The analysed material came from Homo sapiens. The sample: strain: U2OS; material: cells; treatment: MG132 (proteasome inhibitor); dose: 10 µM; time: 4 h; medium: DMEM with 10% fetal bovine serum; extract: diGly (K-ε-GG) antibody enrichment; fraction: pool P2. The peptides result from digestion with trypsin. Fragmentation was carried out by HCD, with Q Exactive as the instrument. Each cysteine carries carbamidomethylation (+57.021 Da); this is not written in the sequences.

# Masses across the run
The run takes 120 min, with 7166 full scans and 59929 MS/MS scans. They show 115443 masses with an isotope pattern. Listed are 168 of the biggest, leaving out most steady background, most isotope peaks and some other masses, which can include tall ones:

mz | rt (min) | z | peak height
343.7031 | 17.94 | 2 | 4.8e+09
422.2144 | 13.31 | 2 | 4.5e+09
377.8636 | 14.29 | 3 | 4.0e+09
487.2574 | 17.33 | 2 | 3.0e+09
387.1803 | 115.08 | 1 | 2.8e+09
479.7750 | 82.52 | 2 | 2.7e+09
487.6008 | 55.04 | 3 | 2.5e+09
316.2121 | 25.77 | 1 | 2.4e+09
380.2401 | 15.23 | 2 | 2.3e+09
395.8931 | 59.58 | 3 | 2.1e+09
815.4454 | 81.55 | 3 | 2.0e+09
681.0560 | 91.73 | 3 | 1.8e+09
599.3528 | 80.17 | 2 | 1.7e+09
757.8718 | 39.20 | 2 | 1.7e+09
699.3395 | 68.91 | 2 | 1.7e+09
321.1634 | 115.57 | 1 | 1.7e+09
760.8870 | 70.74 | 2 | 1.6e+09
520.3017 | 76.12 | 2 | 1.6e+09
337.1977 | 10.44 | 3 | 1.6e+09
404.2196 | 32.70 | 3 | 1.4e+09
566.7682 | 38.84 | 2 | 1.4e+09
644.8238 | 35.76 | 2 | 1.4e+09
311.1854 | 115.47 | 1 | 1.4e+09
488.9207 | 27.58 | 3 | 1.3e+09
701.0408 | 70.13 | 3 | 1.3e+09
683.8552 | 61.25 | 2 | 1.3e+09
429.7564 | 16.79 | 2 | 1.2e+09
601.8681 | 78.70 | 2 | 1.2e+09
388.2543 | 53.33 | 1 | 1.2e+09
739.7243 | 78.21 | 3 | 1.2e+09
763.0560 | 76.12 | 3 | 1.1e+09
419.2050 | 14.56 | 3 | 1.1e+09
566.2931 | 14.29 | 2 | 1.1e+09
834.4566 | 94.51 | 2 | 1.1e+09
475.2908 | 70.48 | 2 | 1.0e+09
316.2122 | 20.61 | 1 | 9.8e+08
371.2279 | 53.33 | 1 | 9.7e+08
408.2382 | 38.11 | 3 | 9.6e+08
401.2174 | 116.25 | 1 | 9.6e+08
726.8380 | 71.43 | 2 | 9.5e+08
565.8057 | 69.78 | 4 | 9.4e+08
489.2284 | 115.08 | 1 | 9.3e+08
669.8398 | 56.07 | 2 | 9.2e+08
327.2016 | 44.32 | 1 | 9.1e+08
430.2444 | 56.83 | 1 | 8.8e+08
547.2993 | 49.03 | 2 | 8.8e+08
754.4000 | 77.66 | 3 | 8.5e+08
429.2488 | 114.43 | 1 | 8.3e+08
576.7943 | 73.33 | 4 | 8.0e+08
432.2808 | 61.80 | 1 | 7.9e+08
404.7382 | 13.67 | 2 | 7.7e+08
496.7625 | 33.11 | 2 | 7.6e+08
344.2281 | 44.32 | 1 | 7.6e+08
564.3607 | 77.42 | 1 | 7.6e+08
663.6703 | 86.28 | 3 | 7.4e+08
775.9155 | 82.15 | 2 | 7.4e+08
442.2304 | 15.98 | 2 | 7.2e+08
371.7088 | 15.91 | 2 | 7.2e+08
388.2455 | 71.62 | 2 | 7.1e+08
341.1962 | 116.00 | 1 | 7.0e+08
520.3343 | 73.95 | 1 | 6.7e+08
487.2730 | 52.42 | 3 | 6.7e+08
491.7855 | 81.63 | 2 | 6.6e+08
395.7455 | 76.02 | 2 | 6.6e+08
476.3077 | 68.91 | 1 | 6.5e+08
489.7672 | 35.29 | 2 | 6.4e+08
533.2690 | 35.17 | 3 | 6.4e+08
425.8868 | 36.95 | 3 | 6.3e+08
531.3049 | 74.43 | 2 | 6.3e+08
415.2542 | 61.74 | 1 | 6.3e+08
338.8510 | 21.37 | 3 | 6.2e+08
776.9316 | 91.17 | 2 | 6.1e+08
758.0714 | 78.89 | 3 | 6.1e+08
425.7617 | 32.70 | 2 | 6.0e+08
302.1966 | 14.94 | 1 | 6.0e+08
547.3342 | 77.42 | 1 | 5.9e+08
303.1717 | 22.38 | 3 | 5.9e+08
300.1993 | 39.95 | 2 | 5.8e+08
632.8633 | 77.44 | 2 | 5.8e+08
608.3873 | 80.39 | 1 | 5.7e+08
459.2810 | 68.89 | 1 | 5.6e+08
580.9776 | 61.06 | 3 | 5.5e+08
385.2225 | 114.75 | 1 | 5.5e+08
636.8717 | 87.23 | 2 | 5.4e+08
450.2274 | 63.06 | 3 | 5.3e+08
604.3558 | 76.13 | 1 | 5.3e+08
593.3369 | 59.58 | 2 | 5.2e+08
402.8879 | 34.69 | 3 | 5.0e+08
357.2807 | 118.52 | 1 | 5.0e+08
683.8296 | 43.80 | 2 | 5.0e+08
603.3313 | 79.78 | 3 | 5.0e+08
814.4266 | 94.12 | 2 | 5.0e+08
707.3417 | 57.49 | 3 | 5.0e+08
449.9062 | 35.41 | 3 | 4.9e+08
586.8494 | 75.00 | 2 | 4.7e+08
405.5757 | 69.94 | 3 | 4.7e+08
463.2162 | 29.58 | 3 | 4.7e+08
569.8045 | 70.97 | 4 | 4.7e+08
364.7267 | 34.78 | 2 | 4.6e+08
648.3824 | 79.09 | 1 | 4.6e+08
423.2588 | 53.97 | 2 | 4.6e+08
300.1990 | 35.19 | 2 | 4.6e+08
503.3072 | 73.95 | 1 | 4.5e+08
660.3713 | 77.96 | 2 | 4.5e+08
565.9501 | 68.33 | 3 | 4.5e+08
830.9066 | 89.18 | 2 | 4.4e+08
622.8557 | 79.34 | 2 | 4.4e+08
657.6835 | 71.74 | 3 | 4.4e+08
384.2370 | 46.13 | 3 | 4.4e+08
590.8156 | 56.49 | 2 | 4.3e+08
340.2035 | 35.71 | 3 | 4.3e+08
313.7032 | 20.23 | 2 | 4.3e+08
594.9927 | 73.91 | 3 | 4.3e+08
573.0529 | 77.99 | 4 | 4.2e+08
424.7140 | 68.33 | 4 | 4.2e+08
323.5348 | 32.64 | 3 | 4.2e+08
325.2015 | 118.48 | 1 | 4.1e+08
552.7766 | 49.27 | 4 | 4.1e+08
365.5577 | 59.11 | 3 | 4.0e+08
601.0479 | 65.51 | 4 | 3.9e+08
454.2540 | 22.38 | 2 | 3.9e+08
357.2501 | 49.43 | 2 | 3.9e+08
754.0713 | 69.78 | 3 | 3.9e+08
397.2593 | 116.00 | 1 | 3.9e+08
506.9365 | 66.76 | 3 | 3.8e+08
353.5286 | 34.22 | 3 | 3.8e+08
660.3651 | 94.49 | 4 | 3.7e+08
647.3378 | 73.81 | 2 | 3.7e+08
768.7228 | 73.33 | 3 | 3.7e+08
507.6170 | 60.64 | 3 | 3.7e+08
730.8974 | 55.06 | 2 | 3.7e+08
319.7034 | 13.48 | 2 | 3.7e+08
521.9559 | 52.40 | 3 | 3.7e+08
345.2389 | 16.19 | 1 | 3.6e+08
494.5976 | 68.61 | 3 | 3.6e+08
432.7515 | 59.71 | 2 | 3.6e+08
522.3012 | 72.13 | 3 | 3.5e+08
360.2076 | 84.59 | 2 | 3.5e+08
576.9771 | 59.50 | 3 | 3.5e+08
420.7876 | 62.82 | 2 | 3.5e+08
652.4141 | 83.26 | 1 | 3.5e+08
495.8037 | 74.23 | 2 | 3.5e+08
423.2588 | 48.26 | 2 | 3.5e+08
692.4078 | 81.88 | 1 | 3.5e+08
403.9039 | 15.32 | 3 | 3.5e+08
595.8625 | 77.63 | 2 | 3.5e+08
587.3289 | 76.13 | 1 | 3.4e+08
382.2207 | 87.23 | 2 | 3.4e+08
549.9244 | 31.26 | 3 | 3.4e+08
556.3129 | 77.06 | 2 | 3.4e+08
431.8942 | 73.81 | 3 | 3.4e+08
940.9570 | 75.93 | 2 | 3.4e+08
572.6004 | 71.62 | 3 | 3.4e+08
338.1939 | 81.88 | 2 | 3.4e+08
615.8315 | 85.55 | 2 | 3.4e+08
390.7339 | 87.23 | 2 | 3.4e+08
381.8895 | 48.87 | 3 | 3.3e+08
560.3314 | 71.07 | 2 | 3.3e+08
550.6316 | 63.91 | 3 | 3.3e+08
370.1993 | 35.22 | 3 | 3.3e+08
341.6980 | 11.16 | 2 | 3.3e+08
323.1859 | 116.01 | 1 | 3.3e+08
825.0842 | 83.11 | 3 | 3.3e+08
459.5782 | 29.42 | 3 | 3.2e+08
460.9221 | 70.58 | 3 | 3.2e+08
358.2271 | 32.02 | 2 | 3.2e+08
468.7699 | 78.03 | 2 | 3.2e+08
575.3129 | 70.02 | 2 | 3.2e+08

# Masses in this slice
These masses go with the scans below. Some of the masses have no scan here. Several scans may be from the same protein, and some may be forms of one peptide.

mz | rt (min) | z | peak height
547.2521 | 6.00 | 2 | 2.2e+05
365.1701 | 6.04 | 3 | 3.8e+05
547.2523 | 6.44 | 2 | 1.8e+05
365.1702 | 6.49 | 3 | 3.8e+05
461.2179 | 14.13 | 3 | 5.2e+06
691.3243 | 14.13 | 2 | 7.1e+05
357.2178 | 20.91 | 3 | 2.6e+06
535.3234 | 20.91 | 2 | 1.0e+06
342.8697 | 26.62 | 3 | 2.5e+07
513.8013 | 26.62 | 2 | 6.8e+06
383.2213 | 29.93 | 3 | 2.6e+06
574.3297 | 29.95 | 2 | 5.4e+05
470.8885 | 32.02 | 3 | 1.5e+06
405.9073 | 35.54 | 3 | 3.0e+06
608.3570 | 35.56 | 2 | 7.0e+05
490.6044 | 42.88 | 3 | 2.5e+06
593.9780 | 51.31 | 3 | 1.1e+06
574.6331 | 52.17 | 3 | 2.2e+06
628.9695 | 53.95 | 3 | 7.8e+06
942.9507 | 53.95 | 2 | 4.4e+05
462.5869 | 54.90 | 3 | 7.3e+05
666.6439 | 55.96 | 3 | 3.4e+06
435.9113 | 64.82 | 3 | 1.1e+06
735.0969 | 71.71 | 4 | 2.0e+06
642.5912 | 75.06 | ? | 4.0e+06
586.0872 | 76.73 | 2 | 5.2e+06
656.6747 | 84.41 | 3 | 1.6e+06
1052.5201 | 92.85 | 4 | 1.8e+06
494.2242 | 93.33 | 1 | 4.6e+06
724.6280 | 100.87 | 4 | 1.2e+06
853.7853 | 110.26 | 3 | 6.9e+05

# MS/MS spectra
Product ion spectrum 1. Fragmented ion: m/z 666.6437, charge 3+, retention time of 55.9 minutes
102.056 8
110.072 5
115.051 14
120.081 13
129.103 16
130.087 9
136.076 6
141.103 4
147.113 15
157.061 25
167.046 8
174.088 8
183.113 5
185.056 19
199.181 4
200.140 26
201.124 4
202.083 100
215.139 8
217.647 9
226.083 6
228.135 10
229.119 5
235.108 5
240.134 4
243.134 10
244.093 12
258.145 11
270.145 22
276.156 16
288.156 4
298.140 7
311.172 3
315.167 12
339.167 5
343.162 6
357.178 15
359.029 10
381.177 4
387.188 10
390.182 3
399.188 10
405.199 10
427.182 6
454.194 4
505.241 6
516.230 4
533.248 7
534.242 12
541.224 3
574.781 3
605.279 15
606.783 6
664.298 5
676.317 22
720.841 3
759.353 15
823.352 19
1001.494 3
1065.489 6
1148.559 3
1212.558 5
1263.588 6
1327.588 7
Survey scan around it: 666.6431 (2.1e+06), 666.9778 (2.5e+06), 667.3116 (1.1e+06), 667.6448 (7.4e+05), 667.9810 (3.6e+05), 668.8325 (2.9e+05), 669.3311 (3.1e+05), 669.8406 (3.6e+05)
Call: SNLENIDFK[GG]M[Oxidation]AAEEEK 0.99
Source protein: Adenylosuccinate lyase (ADSL, P30566)
Annotation:
m/z 202.083: b2
m/z 200.140: NL-28 internal
m/z 676.317: y6
m/z 823.352: y7
m/z 185.056: b2-17
m/z 129.103: y1-18
m/z 276.156: y2
m/z 759.353: y7-64
m/z 147.113: y1
m/z 357.178: NLE internal
m/z 605.279: y5
m/z 120.081: imm. F
m/z 244.093: EN internal
m/z 315.167: b3
m/z 534.242: y4
m/z 258.145: y2-18
m/z 387.188: y3-18
m/z 405.199: y3
m/z 228.135: NL internal
m/z 243.134: LE internal
m/z 130.087: y1-17
m/z 215.139: LE-28 internal
m/z 174.088: a2
m/z 102.056: imm. E
m/z 1327.588: y10
m/z 533.248: y8(2+)
m/z 298.140: b3-17
m/z 1065.489: y8
m/z 606.783: y9(2+)
m/z 505.241: DFK[GG] internal
m/z 343.162: NID internal
m/z 1263.588: y10-64
m/z 226.083: EN-18 internal
m/z 427.182: b4-17
m/z 664.298: y10(2+)
m/z 229.119: ID internal
m/z 1212.558: y9
m/z 339.167: NLE-18 internal
m/z 516.230: y4-18
m/z 201.124: ID-28 internal
m/z 1001.494: y8-64
m/z 574.781: y9-64(2+)
m/z 1148.559: y9-64
m/z 541.224: b5-17
m/z 720.841: y11(2+)
m/z 390.182: K[GG]M[Oxidation] internal

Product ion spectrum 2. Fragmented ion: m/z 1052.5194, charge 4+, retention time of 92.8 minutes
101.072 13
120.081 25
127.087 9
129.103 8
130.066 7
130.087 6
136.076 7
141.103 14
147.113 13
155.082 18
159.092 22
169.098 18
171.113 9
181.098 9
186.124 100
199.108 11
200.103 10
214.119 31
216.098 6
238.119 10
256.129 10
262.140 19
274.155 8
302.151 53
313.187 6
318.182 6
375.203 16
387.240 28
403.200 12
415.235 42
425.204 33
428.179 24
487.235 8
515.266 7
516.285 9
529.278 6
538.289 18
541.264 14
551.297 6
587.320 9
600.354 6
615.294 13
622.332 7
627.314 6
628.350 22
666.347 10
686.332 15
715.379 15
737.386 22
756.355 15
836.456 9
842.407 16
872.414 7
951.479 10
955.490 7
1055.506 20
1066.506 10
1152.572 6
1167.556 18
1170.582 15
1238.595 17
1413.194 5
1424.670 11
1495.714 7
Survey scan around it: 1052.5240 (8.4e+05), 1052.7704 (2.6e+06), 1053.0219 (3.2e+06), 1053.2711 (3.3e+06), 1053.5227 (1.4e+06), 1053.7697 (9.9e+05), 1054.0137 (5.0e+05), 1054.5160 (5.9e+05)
Call: NVPGFLPTNDLSQPTGFLAQPM[Oxidation]K[GG]QAWATDDVAQIYDK 0.90
Source protein: CCR4-NOT transcription complex subunit 1 (CNOT1, A5YKK6)
Annotation:
m/z 186.124: a2
m/z 302.151: PGF internal
m/z 415.235: PGFL internal
m/z 425.204: y3
m/z 214.119: b2
m/z 120.081: imm. F
m/z 428.179: PTND internal
m/z 737.386: y6
m/z 628.350: b6
m/z 159.092: imm. W
m/z 262.140: y2
m/z 1167.556: y10
m/z 155.082: PG internal
m/z 538.289: y4
m/z 1238.595: y11
m/z 686.332: PM[Oxidation]K[GG]QA internal
m/z 541.264: PTNDL internal
m/z 147.113: y1
m/z 615.294: QPM[Oxidation]K[GG] internal
m/z 101.072: imm. Q
m/z 403.200: PTGF internal
m/z 1424.670: y12
m/z 199.108: PT internal
m/z 238.119: PTG-18 internal
m/z 666.347: y5
m/z 951.479: y8
m/z 200.103: AQ internal
m/z 1066.506: y9
m/z 256.129: PTG internal
m/z 127.087: PG-28 internal
m/z 836.456: y7
m/z 587.320: PTGFLA internal
m/z 516.285: PTGFL internal
m/z 171.113: VA internal
m/z 181.098: PT-18 internal
m/z 129.103: y1-18
m/z 487.235: PM[Oxidation]K[GG] internal
m/z 515.266: b5
m/z 136.076: imm. Y
m/z 1495.714: y13
m/z 872.414: PM[Oxidation]K[GG]QAW internal
m/z 216.098: TN internal
m/z 130.087: y1-17
m/z 318.182: GFL internal
m/z 313.187: LAQ internal
m/z 600.354: a6

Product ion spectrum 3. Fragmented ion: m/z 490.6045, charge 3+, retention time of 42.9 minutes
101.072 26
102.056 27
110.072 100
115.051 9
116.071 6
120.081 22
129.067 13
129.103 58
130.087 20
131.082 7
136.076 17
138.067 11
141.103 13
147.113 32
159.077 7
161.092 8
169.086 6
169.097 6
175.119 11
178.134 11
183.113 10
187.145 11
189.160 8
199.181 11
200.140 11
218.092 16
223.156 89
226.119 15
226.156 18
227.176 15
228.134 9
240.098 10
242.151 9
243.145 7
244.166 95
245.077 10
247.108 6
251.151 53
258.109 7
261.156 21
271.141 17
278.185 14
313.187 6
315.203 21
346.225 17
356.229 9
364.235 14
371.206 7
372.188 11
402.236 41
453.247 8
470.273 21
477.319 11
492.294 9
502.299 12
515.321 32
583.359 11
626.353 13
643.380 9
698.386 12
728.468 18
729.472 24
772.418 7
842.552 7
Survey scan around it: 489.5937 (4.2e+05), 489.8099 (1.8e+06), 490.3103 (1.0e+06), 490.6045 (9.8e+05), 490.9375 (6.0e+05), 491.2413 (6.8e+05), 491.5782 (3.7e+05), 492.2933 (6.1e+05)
Call: LK[GG]NLDEQLSAPK 0.99
Source protein: CCR4-NOT transcription complex subunit 1 (CNOT1, A5YKK6)
Annotation:
m/z 244.166: y2
m/z 129.103: y1-18
m/z 402.236: y4
m/z 515.321: y5
m/z 147.113: y1
m/z 102.056: imm. E
m/z 101.072: imm. Q
m/z 470.273: b3
m/z 315.203: y3
m/z 130.087: y1-17
m/z 226.156: y2-18
m/z 626.353: y6-17
m/z 698.386: b5
m/z 583.359: b4
m/z 356.229: b2
m/z 643.380: y6
m/z 453.247: b3-17
m/z 772.418: y7
m/z 313.187: y6-18(2+)

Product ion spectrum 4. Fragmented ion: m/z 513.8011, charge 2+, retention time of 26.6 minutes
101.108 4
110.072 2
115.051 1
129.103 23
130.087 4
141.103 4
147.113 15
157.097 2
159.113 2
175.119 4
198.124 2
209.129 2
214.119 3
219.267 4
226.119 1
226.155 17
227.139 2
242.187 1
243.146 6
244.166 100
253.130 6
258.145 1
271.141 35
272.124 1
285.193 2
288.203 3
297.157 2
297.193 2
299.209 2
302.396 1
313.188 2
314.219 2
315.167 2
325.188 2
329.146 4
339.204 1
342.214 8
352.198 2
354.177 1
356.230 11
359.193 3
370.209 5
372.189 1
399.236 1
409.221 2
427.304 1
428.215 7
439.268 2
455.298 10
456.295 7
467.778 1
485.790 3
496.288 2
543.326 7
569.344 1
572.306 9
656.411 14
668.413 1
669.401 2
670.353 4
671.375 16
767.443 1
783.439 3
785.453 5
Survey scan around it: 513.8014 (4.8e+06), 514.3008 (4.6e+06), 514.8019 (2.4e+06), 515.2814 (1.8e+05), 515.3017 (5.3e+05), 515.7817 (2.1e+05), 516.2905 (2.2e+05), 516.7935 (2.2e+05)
Call: LK[GG]VGGVDPK 0.99
Source protein: CCR4-NOT transcription complex subunit 1 (CNOT1, A5YKK6)
Annotation:
m/z 244.166: y2
m/z 129.103: y1-18
m/z 226.155: y2-18
m/z 671.375: y7
m/z 147.113: y1
m/z 356.230: b2
m/z 455.298: b3
m/z 572.306: y6
m/z 342.214: K[GG]V internal
m/z 329.146: GGVD internal
m/z 130.087: y1-17
m/z 101.108: imm. K
m/z 783.439: b7
m/z 214.119: VGG internal
m/z 359.193: y3
m/z 227.139: y2-17
m/z 157.097: VG internal
m/z 314.219: K[GG]V-28 internal
m/z 313.188: VGGV internal
m/z 339.204: b2-17
m/z 258.145: y5(2+)
m/z 272.124: GVD internal
m/z 399.236: K[GG]VG internal
m/z 427.304: a3
m/z 668.413: b6
m/z 115.051: GG internal
m/z 569.344: b5

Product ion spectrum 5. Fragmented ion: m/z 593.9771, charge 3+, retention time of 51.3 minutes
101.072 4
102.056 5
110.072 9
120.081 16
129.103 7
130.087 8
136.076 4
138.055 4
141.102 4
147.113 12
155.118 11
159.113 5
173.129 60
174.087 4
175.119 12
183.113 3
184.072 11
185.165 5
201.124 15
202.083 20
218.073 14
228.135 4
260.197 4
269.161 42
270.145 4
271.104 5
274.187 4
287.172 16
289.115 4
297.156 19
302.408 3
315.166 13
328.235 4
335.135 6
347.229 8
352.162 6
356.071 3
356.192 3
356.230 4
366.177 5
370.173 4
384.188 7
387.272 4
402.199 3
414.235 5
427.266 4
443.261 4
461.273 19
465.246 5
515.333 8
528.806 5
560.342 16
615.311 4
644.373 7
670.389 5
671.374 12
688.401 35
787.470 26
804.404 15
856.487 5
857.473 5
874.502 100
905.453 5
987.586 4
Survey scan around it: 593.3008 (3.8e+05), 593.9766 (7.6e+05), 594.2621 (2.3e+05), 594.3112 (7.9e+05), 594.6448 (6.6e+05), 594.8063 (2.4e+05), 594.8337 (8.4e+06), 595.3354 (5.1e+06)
Call: SIK[GG]IAM[Oxidation]TTCEQIVR 0.99
Source protein: CCR4-NOT transcription complex subunit 1 (CNOT1, A5YKK6)
Annotation:
m/z 173.129: a2
m/z 201.124: b2
m/z 804.404: y6
m/z 175.119: y1
m/z 515.333: y4
m/z 644.373: y5
m/z 102.056: imm. E
m/z 905.453: y7
m/z 101.072: imm. Q
m/z 274.187: y2
m/z 387.272: y3
m/z 443.261: b3
m/z 183.113: b2-18
Probable co-eluting peptide: GGSISVQVNSIK, 2+, precursor 594.83. Ions: y1 147.113, b3 202.083, y2 260.197, b4 315.166, y3 347.229, b5 402.199, y4 461.273, y5 560.342, y6 688.401, y7 787.470, y8 874.502, y9 987.586

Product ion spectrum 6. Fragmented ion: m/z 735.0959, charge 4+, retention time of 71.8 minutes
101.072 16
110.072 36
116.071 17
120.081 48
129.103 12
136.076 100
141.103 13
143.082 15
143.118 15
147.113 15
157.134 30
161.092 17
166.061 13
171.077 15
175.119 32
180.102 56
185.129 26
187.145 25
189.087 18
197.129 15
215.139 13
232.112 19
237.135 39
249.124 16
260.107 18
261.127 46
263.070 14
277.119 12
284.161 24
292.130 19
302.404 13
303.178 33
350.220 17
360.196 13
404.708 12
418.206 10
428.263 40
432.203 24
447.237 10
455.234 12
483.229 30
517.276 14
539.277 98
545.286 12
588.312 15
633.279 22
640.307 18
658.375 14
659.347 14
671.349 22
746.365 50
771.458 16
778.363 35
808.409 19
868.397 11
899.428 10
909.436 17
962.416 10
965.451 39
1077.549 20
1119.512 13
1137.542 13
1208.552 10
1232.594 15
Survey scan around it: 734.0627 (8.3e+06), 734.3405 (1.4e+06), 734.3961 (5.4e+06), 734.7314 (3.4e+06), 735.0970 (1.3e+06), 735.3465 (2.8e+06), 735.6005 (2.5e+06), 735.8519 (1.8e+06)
Call: STLM[Oxidation]DTLFNTK[GG]FESDPATHNEPGVR 0.90
Source protein: Septin-11 (SEPTIN11, Q9NVA2)
Annotation:
m/z 539.277: y10(2+)
m/z 120.081: imm. F
m/z 428.263: y4
m/z 110.072: imm. H
m/z 778.363: b7
m/z 175.119: y1
m/z 284.161: b3-18
m/z 671.349: y6
m/z 1077.549: y10
m/z 808.409: y7
m/z 640.307: y12(2+)
m/z 189.087: b2
m/z 161.092: a2
m/z 171.077: b2-18
m/z 455.234: y8(2+)
m/z 404.708: y7(2+)
m/z 899.428: y15(2+)
Probable co-eluting peptide: HYGFQLYQSDPSGNYGGWK, 3+, precursor 735.33. Ions: y1 147.113, y4 447.237, b5 633.279, b6 746.365, y8 868.397, y9 965.451

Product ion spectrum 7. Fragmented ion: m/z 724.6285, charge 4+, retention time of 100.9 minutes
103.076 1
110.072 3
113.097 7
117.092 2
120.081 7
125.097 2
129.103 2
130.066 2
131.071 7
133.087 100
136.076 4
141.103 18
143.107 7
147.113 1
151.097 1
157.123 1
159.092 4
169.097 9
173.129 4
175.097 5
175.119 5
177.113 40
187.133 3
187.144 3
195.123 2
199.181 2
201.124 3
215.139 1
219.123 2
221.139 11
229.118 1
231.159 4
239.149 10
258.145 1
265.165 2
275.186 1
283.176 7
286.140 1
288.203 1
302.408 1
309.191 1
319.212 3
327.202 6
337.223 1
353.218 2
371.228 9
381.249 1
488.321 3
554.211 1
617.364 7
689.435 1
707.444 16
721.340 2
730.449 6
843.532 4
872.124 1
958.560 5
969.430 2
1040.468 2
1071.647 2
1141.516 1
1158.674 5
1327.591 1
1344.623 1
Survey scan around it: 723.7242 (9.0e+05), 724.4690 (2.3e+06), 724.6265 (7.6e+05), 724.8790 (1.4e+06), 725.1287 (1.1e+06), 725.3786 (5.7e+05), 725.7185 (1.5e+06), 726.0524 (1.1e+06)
Call: APPEDDNREIATWK[GG]SLDLIESLLR 0.90
Source protein: CCR4-NOT transcription complex subunit 1 (CNOT1, A5YKK6)
Annotation:
m/z 141.103: a2
m/z 169.097: b2
m/z 617.364: y5
m/z 730.449: y6
m/z 958.560: y8
m/z 1158.674: y10
m/z 175.119: y1
m/z 159.092: imm. W
m/z 843.532: y7
m/z 488.321: y4
m/z 1071.647: y9
m/z 288.203: y2

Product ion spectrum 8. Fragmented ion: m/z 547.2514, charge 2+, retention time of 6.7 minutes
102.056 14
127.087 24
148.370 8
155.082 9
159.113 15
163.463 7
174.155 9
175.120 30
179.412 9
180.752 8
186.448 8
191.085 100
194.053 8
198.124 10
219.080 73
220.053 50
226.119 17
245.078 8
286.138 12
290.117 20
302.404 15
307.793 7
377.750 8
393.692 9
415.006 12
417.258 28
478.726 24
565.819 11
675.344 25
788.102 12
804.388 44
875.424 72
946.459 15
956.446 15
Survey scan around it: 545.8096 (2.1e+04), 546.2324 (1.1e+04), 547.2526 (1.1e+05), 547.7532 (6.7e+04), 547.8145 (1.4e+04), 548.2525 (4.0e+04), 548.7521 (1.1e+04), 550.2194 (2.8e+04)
Call: M[Oxidation]AAEEEK[GG]R 0.99
Source protein: Adenylosuccinate lyase (ADSL, P30566)
Annotation:
m/z 191.085: a2
m/z 219.080: b2
m/z 875.424: y6
m/z 804.388: y5
m/z 175.120: y1
m/z 417.258: y2
m/z 675.344: y4
m/z 290.117: b3
m/z 226.119: b3-64
m/z 946.459: y7
m/z 102.056: imm. E
m/z 155.082: b2-64
m/z 393.692: y5-18(2+)

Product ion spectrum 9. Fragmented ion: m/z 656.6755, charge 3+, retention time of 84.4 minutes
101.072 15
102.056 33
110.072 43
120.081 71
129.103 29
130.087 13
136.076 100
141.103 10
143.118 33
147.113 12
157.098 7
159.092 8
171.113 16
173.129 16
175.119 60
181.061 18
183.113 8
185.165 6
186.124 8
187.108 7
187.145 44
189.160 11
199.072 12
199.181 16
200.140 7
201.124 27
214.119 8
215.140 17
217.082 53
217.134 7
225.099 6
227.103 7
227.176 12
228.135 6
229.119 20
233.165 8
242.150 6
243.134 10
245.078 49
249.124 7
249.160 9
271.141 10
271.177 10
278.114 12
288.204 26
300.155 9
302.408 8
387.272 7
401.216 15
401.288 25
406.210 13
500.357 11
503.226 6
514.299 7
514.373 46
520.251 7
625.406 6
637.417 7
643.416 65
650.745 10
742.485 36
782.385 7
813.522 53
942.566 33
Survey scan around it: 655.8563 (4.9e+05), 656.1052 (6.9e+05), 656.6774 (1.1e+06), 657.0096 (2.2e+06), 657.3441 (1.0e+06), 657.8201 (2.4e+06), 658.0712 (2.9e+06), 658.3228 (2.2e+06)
Call: DEYK[GG]YNVEAVELLIR 0.99
Source protein: CCR4-NOT transcription complex subunit 1 (CNOT1, A5YKK6)
Annotation:
m/z 136.076: imm. Y
m/z 643.416: y5
m/z 175.119: y1
m/z 813.522: y7
m/z 217.082: a2
m/z 245.078: b2
m/z 514.373: y4
m/z 742.485: y6
m/z 102.056: imm. E
m/z 143.118: AV-28 internal
m/z 942.566: y8
m/z 201.124: VE-28 internal
m/z 288.204: y2
m/z 401.288: y3
m/z 229.119: VE internal
m/z 215.140: EL-28 internal
m/z 199.181: LL-28 internal
m/z 171.113: AV internal
m/z 406.210: YK[GG] internal
m/z 278.114: YN internal
m/z 227.176: LL internal
m/z 243.134: EL internal
m/z 271.177: y2-17
m/z 300.155: VEA internal
m/z 186.124: NV-28 internal
m/z 214.119: NV internal
m/z 520.251: K[GG]YN internal
m/z 625.406: y5-18

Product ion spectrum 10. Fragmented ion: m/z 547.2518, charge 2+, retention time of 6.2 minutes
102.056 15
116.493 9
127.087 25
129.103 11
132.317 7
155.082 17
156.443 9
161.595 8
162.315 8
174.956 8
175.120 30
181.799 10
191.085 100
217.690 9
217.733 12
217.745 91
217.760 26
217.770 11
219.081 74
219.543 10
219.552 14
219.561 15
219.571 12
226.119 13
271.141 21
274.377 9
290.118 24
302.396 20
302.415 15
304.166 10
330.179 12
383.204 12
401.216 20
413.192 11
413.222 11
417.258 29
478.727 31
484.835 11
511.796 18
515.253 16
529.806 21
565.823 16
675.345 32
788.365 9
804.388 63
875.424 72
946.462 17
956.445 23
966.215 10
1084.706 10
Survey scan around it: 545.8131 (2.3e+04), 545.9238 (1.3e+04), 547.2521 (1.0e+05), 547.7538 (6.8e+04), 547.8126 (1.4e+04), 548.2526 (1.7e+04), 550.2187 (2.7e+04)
Same precursor as scan 8. The peaks in common include scan 8's b2, b3, y1, y2, y4, y5, y6 and y7.
Call: M[Oxidation]AAEEEK[GG]R 0.99
Source protein: Adenylosuccinate lyase (ADSL, P30566)
Annotation:
m/z 191.085: a2
m/z 219.081: b2
m/z 875.424: y6
m/z 804.388: y5
m/z 675.345: y4
m/z 175.120: y1
m/z 417.258: y2
m/z 290.118: b3
m/z 946.462: y7
m/z 155.082: b2-64
m/z 515.253: p-64(2+)
m/z 102.056: imm. E
m/z 226.119: b3-64

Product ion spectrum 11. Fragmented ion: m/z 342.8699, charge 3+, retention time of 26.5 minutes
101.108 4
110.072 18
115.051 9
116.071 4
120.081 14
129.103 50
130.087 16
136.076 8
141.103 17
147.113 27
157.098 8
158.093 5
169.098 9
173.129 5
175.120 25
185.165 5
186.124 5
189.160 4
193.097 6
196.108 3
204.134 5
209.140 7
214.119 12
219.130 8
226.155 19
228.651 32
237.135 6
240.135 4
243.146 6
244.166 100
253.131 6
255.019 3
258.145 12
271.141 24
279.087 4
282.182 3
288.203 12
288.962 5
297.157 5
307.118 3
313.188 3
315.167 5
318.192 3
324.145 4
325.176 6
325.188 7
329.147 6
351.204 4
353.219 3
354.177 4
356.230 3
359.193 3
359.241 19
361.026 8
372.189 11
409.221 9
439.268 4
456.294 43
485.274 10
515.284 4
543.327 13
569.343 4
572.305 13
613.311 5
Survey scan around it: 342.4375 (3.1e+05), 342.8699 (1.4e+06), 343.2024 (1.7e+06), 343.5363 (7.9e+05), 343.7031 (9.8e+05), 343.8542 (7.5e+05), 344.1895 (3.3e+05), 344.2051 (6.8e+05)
Same neutral mass as scan 4, in a different charge state and at about the same time. The peaks in common include scan 4's b2, b5, y1, y2, y3, y5(2+) and y6.
Call: LK[GG]VGGVDPK 0.99
Source protein: CCR4-NOT transcription complex subunit 1 (CNOT1, A5YKK6)
Annotation:
m/z 244.166: y2
m/z 129.103: y1-18
m/z 147.113: y1
m/z 226.155: y2-18
m/z 130.087: y1-17
m/z 572.305: y6
m/z 258.145: y5(2+)
m/z 214.119: VGG internal
m/z 329.147: GGVD internal
m/z 569.343: b5
m/z 101.108: imm. K
m/z 515.284: y5
m/z 359.193: y3
m/z 313.188: VGGV internal
m/z 356.230: b2

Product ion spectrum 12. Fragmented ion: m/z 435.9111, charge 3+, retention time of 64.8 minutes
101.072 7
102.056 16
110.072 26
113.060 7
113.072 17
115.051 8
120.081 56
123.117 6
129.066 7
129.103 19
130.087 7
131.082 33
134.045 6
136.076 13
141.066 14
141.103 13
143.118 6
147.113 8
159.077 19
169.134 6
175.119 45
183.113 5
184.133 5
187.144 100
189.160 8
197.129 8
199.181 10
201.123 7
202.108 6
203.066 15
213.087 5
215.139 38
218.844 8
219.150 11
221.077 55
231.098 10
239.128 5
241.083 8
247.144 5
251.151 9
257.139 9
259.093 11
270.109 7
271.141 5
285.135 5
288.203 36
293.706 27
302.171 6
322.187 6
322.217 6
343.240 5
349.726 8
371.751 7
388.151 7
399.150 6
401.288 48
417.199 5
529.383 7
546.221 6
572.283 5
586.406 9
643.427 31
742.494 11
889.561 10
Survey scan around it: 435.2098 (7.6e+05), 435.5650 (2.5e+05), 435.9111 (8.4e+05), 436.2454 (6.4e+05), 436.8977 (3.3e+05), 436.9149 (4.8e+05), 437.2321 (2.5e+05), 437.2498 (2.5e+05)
Call: GTEEFVK[GG]ILR 0.99
Source protein: Sodium channel regulatory subunit beta-1 (SCN1B, Q07699)
Annotation:
m/z 120.081: imm. F
m/z 401.288: y3
m/z 175.119: y1
m/z 288.203: y2
m/z 131.082: a2
m/z 643.427: y4
m/z 159.077: b2
m/z 102.056: imm. E
m/z 141.066: b2-18
m/z 742.494: y5
m/z 889.561: y6
m/z 371.751: y5(2+)
m/z 270.109: b3-18
m/z 322.217: y4(2+)
m/z 546.221: b5-18
m/z 399.150: b4-18

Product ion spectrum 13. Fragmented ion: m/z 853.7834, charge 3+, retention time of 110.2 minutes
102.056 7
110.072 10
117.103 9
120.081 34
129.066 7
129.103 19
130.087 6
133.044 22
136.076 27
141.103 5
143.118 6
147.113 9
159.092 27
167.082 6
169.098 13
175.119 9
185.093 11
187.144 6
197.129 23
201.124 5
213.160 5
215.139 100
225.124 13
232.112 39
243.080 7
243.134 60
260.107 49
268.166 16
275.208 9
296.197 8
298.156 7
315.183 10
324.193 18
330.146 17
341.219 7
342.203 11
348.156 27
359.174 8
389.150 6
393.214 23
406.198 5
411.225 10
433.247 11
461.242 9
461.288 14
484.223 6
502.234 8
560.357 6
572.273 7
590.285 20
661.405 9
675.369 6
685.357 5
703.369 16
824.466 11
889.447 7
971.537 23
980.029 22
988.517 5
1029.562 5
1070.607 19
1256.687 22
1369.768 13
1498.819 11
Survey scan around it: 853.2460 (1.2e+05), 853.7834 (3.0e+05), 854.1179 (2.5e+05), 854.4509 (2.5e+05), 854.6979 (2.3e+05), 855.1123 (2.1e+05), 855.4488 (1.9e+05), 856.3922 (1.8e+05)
Call: EIVCVPSYLELWVFYTVWKK 0.99
Source protein: Spermine synthase (SMS, P52788)
Annotation:
m/z 215.139: a2
m/z 243.134: b2
m/z 260.107: VC internal
m/z 232.112: VC-28 internal
m/z 120.081: imm. F
m/z 348.156: PSY internal
m/z 159.092: imm. W
m/z 136.076: imm. Y
m/z 197.129: VP internal
m/z 971.537: y7
m/z 133.044: imm. C(cam)
m/z 980.029: y15(2+)
m/z 1256.687: y9
m/z 590.285: PSYLE internal
m/z 129.103: y1-18
m/z 1070.607: y8
m/z 324.193: b3-18
m/z 330.146: PSY-18 internal
m/z 703.369: PSYLEL internal
m/z 461.288: y3
m/z 1369.768: y10
m/z 225.124: b2-18
m/z 824.466: y6
m/z 342.203: b3
m/z 185.093: PS internal
m/z 1498.819: y11
m/z 315.183: WK internal
m/z 461.242: PSYL internal
m/z 275.208: y2
m/z 147.113: y1
m/z 661.405: y5
m/z 502.234: b4
m/z 359.174: VCV internal
m/z 102.056: a1
m/z 167.082: PS-18 internal
m/z 560.357: y4
m/z 130.087: y1-17
m/z 484.223: b4-18
m/z 201.124: TV internal
m/z 406.198: YLE internal
m/z 1029.562: y16(2+)
m/z 213.160: IV internal

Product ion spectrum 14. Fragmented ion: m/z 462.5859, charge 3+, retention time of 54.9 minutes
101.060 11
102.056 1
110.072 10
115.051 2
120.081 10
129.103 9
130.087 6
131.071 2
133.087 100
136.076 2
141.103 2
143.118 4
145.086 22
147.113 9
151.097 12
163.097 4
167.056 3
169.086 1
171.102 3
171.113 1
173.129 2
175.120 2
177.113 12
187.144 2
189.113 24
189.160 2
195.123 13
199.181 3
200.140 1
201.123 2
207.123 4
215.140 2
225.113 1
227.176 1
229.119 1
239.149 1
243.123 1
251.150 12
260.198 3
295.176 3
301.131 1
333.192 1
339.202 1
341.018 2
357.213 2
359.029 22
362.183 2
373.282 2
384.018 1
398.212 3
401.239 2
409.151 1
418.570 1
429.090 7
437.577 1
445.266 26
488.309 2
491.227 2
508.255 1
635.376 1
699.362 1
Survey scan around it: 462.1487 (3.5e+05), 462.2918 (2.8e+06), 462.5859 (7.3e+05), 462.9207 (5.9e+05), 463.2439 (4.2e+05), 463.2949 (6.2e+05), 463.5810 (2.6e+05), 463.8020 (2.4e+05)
Call: ELHEK[GG]FDLLK 0.85; alternatively anything else 0.15
Source protein: Septin-11 (SEPTIN11, Q9NVA2)
Annotation:
m/z 120.081: imm. F
m/z 110.072: imm. H
m/z 129.103: y1-18
m/z 147.113: y1
m/z 130.087: y1-17
m/z 260.198: y2
m/z 373.282: y3
m/z 215.140: a2
m/z 362.183: b3-18
m/z 488.309: y4
m/z 491.227: b4-18
m/z 187.144: y3(2+)
m/z 635.376: y5
m/z 102.056: a1

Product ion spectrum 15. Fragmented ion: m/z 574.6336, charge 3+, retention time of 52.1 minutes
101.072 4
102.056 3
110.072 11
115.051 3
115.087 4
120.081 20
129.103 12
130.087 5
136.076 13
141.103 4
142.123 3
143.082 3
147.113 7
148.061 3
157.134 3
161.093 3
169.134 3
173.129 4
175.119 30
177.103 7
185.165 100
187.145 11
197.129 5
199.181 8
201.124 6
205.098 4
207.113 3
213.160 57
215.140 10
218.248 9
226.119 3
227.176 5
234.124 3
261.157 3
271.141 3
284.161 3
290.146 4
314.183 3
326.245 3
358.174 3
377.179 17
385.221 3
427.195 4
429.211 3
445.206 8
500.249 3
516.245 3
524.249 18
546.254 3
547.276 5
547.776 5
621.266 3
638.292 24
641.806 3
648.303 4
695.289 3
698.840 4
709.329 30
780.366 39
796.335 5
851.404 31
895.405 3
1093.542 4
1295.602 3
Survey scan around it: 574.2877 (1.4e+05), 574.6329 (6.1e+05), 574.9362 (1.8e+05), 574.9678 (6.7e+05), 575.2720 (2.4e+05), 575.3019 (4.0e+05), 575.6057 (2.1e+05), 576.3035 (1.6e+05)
Call: VLLTSDK[GG]AAANFSDR 0.99
Source protein: CCR4-NOT transcription complex subunit 1 (CNOT1, A5YKK6)
Annotation:
m/z 185.165: a2
m/z 213.160: b2
m/z 780.366: y7
m/z 851.404: y8
m/z 175.119: y1
m/z 709.329: y6
m/z 638.292: y5
m/z 120.081: imm. F
m/z 524.249: y4
m/z 377.179: y3
m/z 187.145: LT-28 internal
m/z 215.140: LT internal
m/z 445.206: SDK[GG] internal
m/z 199.181: LL-28 internal
m/z 197.129: LT-18 internal
m/z 227.176: LL internal
m/z 547.776: y9(2+) iso1
m/z 547.276: y9(2+)
m/z 427.195: SDK[GG]-18 internal
m/z 1093.542: y9
m/z 115.087: AA-28 internal
m/z 648.303: y11(2+)
m/z 290.146: y2
m/z 516.245: SDK[GG]A internal
m/z 429.211: DK[GG]A internal
m/z 621.266: y5-17
m/z 546.254: TSDK[GG] internal
m/z 314.183: K[GG]A internal
m/z 500.249: DK[GG]AA internal
m/z 385.221: K[GG]AA internal
m/z 358.174: DK[GG] internal
m/z 326.245: b3
m/z 1295.602: y11
m/z 143.082: AA internal

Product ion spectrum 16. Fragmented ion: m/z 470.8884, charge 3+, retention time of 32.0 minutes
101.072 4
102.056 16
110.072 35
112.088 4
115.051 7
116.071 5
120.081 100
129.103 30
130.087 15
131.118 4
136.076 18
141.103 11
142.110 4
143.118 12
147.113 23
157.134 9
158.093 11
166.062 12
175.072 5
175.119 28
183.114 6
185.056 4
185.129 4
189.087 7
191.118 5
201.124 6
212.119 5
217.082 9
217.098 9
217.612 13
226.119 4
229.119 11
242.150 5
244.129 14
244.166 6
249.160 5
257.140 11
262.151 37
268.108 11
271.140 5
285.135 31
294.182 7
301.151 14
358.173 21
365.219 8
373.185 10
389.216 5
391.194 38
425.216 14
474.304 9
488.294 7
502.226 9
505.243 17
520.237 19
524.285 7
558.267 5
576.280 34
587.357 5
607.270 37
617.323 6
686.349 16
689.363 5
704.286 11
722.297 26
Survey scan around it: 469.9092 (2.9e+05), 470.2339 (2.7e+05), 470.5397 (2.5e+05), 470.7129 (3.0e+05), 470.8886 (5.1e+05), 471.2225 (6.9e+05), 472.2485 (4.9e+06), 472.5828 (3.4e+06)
Call: K[GG]DFALDSEESR 0.99
Source protein: CCR4-NOT transcription complex subunit 1 (CNOT1, A5YKK6)
Annotation:
m/z 120.081: imm. F
m/z 391.194: y3
m/z 262.151: y2
m/z 607.270: y5
m/z 576.280: b4
m/z 175.119: y1
m/z 722.297: y6
m/z 358.173: b2
m/z 520.237: y4
m/z 505.243: b3
m/z 102.056: imm. E
m/z 704.286: y6-18
m/z 158.093: y1-17
m/z 229.119: LD internal
m/z 373.185: y3-18
m/z 157.134: AL-28 internal
m/z 502.226: y4-18
m/z 217.082: SE internal
m/z 189.087: SE-28 internal
m/z 201.124: LD-28 internal
m/z 558.267: b4-18
m/z 689.363: b5
m/z 185.129: AL internal
m/z 112.088: imm. R-17

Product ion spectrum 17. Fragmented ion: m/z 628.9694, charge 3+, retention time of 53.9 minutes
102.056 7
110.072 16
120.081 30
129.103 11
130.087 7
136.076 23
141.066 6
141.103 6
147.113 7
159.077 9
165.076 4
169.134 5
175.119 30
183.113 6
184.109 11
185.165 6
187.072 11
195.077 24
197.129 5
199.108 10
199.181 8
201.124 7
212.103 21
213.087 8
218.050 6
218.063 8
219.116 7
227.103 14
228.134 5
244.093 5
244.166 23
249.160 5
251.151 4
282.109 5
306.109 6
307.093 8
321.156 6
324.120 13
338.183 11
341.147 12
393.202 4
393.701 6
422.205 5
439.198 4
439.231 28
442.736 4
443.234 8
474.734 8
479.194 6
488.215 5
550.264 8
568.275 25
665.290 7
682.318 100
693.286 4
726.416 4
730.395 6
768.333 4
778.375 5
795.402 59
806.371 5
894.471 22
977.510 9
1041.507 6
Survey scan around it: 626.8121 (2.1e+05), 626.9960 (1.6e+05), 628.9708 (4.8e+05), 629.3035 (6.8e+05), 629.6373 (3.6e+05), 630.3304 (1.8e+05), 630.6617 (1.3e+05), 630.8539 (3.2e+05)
Call: NPEFNK[GG]M[Oxidation]VLNETYR 0.99
Source protein: CCR4-NOT transcription complex subunit 1 (CNOT1, A5YKK6)
Annotation:
m/z 682.318: y5
m/z 795.402: y6
m/z 120.081: imm. F
m/z 175.119: y1
m/z 439.231: y3
m/z 568.275: y4
m/z 195.077: b2-17
m/z 136.076: imm. Y
m/z 894.471: y7
m/z 212.103: b2
m/z 227.103: PE internal
m/z 324.120: b3-17
m/z 341.147: b3
m/z 184.109: a2
m/z 338.183: y2
m/z 199.108: PE-28 internal
m/z 977.510: y8-64
m/z 550.264: y4-18
m/z 102.056: imm. E
m/z 665.290: y5-17
m/z 1041.507: y8
m/z 321.156: y2-17
m/z 488.215: b4
m/z 228.134: LN internal
m/z 422.205: y3-17
m/z 244.093: NE internal
m/z 778.375: y6-17

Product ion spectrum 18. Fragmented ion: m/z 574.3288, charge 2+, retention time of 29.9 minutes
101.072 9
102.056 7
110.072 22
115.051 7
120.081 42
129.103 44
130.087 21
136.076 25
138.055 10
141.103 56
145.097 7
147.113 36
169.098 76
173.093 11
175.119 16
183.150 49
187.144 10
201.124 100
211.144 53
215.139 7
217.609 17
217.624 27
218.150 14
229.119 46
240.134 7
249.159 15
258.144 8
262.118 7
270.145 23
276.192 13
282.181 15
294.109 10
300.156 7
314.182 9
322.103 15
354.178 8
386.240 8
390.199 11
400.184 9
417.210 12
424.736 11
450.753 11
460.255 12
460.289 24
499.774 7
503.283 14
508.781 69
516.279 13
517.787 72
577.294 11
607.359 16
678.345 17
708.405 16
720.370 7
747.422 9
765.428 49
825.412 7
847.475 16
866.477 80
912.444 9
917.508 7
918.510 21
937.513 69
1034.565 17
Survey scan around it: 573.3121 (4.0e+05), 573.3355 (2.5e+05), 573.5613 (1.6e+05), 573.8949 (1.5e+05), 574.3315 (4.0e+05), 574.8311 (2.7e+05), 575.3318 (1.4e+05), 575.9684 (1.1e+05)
Call: LPATGTFK[GG]AK 0.99
Source protein: Period circadian protein homolog 1 (PER1, O15534)
Annotation:
m/z 201.124: y2-17
m/z 866.477: y7
m/z 169.098: PA internal
m/z 517.787: y9(2+)
m/z 937.513: y8
m/z 508.781: y9-18(2+)
m/z 141.103: PA-28 internal
m/z 211.144: b2
m/z 183.150: a2
m/z 765.428: y6
m/z 129.103: y1-18
m/z 120.081: imm. F
m/z 147.113: y1
m/z 460.289: y3
m/z 270.145: PAT internal
m/z 130.087: y1-17
m/z 1034.565: y9
m/z 607.359: y4
m/z 708.405: y5
m/z 282.181: b3
m/z 218.150: y2
m/z 460.255: y8-18(2+)
m/z 173.093: AT internal
m/z 424.736: y7-18(2+)
m/z 314.182: K[GG]A internal
m/z 747.422: y6-18
m/z 145.097: AT-28 internal

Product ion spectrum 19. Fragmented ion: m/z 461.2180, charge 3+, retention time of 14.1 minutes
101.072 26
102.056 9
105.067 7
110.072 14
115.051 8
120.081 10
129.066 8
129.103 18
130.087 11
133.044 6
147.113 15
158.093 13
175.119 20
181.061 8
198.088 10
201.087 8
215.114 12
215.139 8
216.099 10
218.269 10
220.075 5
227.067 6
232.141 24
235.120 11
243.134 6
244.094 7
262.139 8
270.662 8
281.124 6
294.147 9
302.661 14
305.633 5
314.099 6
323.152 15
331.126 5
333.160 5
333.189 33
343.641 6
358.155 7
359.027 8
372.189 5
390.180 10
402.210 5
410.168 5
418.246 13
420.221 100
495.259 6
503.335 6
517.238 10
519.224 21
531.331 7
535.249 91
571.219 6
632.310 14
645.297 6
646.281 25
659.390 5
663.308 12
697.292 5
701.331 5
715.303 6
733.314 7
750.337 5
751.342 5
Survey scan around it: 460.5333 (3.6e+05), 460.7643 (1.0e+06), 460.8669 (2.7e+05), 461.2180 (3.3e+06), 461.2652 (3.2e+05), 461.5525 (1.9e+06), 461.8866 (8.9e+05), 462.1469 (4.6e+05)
Call: M[Oxidation]K[GG]ELSQDSTGR 0.99
Source protein: Spermine synthase (SMS, P52788)
Annotation:
m/z 420.221: y4
m/z 535.249: y5
m/z 333.189: y3
m/z 101.072: imm. Q
m/z 646.281: y6-17
m/z 232.141: y2
m/z 519.224: b3
m/z 175.119: y1
m/z 323.152: y6-18(2+)
m/z 632.310: b4
m/z 158.093: y1-17
m/z 663.308: y6
m/z 215.114: y2-17
m/z 517.238: y5-18
m/z 216.099: SQ internal
m/z 198.088: SQ-18 internal
m/z 390.180: b2
m/z 102.056: imm. E
m/z 215.139: EL-28 internal
m/z 244.094: QD internal
m/z 733.314: y7-17
m/z 243.134: EL internal
m/z 645.297: y6-18
m/z 750.337: y7
m/z 402.210: y4-18
m/z 701.331: b5-18
m/z 372.189: K[GG]E internal
m/z 331.126: SQD internal

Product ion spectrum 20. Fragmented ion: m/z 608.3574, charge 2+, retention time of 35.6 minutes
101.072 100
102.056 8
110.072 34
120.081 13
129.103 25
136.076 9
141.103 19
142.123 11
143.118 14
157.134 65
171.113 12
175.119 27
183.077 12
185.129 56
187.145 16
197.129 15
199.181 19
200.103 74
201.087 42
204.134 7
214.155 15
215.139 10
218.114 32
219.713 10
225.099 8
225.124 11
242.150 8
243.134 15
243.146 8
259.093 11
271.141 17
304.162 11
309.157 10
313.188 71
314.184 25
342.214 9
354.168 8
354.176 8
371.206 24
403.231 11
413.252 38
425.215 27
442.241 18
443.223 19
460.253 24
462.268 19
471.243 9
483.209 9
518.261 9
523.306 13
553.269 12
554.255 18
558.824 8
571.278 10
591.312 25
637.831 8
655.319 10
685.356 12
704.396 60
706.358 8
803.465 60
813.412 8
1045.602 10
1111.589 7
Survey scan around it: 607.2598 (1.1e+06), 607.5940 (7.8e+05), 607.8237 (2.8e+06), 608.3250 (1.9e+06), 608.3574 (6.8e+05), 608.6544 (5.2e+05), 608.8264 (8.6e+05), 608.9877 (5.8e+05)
Call: VAK[GG]VLESSIR 0.99
Source protein: CCR4-NOT transcription complex subunit 1 (CNOT1, A5YKK6)
Annotation:
m/z 803.465: y7
m/z 704.396: y6
m/z 413.252: b3
m/z 175.119: y1
m/z 591.312: y5
m/z 462.268: y4
m/z 143.118: a2
m/z 523.306: y8(2+)
m/z 171.113: b2
m/z 1045.602: y8
m/z 102.056: imm. E
m/z 558.824: y9(2+)

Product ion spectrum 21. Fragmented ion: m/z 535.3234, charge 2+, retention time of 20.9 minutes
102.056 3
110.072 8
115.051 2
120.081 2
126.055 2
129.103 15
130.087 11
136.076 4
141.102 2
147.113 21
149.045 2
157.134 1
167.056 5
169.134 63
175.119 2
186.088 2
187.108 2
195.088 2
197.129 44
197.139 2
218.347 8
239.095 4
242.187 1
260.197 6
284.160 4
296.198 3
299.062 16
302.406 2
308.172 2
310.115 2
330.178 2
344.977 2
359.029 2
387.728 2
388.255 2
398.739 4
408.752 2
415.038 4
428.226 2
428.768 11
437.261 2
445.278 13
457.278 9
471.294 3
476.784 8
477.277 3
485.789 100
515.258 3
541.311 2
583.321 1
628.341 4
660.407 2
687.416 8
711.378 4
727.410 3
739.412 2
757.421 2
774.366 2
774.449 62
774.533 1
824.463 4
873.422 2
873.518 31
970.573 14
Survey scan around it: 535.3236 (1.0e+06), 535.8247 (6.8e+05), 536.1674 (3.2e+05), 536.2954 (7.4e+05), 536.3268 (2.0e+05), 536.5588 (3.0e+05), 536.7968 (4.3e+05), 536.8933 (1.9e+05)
Call: VPVSK[GG]GQLK 0.99
Source protein: Neurotrophic factor BDNF precursor form (BDNF, P23560)
Annotation:
m/z 485.789: y8(2+)
m/z 169.134: a2
m/z 774.449: y6
m/z 197.129: b2
m/z 873.518: y7
m/z 147.113: y1
m/z 129.103: y1-18
m/z 970.573: y8
m/z 445.278: y4
m/z 130.087: y1-17
m/z 476.784: y8-18(2+)
m/z 687.416: y5
m/z 260.197: y2
m/z 284.160: PVS internal
m/z 711.378: PVSK[GG]GQ internal
m/z 477.277: y8-17(2+)
m/z 296.198: b3
m/z 515.258: SK[GG]GQ internal
m/z 387.728: y6(2+)
m/z 437.261: y7(2+)
m/z 541.311: K[GG]GQL internal
m/z 186.088: GQ internal
m/z 428.226: K[GG]GQ internal
m/z 388.255: y3
m/z 330.178: SK[GG] internal
m/z 187.108: VS internal
m/z 757.421: y6-17
m/z 242.187: y2-18
m/z 583.321: PVSK[GG]G internal

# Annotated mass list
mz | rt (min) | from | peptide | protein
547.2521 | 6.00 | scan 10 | M[Oxidation]AAEEEK[GG]R | ADSL
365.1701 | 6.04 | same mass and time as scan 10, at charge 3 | M[Oxidation]AAEEEK[GG]R | ADSL
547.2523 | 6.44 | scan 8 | M[Oxidation]AAEEEK[GG]R | ADSL
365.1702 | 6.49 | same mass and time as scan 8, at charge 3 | M[Oxidation]AAEEEK[GG]R | ADSL
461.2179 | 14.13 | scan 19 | M[Oxidation]K[GG]ELSQDSTGR | SMS
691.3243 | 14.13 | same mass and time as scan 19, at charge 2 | M[Oxidation]K[GG]ELSQDSTGR | SMS
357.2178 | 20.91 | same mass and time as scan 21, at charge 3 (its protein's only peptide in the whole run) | VPVSK[GG]GQLK | BDNF (rests on one peptide)
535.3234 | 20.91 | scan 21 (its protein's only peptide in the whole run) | VPVSK[GG]GQLK | BDNF (rests on one peptide)
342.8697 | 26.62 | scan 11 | LK[GG]VGGVDPK | CNOT1
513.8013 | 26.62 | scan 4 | LK[GG]VGGVDPK | CNOT1
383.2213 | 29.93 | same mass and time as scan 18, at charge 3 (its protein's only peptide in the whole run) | LPATGTFK[GG]AK | PER1 (rests on one peptide)
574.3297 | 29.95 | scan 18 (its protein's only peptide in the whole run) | LPATGTFK[GG]AK | PER1 (rests on one peptide)
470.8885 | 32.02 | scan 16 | K[GG]DFALDSEESR | CNOT1
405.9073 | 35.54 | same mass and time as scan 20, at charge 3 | VAK[GG]VLESSIR | CNOT1
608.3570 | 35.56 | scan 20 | VAK[GG]VLESSIR | CNOT1
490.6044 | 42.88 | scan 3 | LK[GG]NLDEQLSAPK | CNOT1
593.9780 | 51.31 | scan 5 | SIK[GG]IAM[Oxidation]TTCEQIVR | CNOT1
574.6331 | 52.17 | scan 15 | VLLTSDK[GG]AAANFSDR | CNOT1
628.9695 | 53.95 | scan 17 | NPEFNK[GG]M[Oxidation]VLNETYR | CNOT1
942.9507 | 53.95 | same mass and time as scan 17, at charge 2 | NPEFNK[GG]M[Oxidation]VLNETYR | CNOT1
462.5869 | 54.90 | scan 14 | ELHEK[GG]FDLLK | SEPTIN11
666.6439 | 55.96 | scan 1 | SNLENIDFK[GG]M[Oxidation]AAEEEK | ADSL
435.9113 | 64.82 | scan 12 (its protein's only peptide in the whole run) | GTEEFVK[GG]ILR | SCN1B (rests on one peptide)
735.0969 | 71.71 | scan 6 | STLM[Oxidation]DTLFNTK[GG]FESDPATHNEPGVR | SEPTIN11
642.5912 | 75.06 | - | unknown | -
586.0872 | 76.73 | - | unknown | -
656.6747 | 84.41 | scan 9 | DEYK[GG]YNVEAVELLIR | CNOT1
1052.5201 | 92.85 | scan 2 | NVPGFLPTNDLSQPTGFLAQPM[Oxidation]K[GG]QAWATDDVAQIYDK | CNOT1
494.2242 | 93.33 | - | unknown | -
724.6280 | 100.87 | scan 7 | APPEDDNREIATWK[GG]SLDLIESLLR | CNOT1
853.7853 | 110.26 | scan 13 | EIVCVPSYLELWVFYTVWKK | SMS

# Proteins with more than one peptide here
- Scans 1, 8 and 10: 2 peptides of Adenylosuccinate lyase (ADSL, P30566). These scans cover residues 67-83 of its 484 residues.
- Scans 2, 3, 4, 5, 7, 9, 11, 15, 16, 17 and 20: 10 peptides of CCR4-NOT transcription complex subunit 1 (CNOT1, A5YKK6). These scans cover residues 436-459, 1158-1171, 1175-1189, 1239-1248, 1309-1320, 1412-1436, 1559-1567, 1578-1614 and 1719-1733 of its 2376 residues.
- Scans 6 and 14: 2 peptides of Septin-11 (SEPTIN11, Q9NVA2). These scans cover residues 55-79 and 362-371 of its 429 residues.
- Scans 13 and 19: 2 peptides of Spermine synthase (SMS, P52788). These scans cover residues 97-107 and 344-363 of its 366 residues.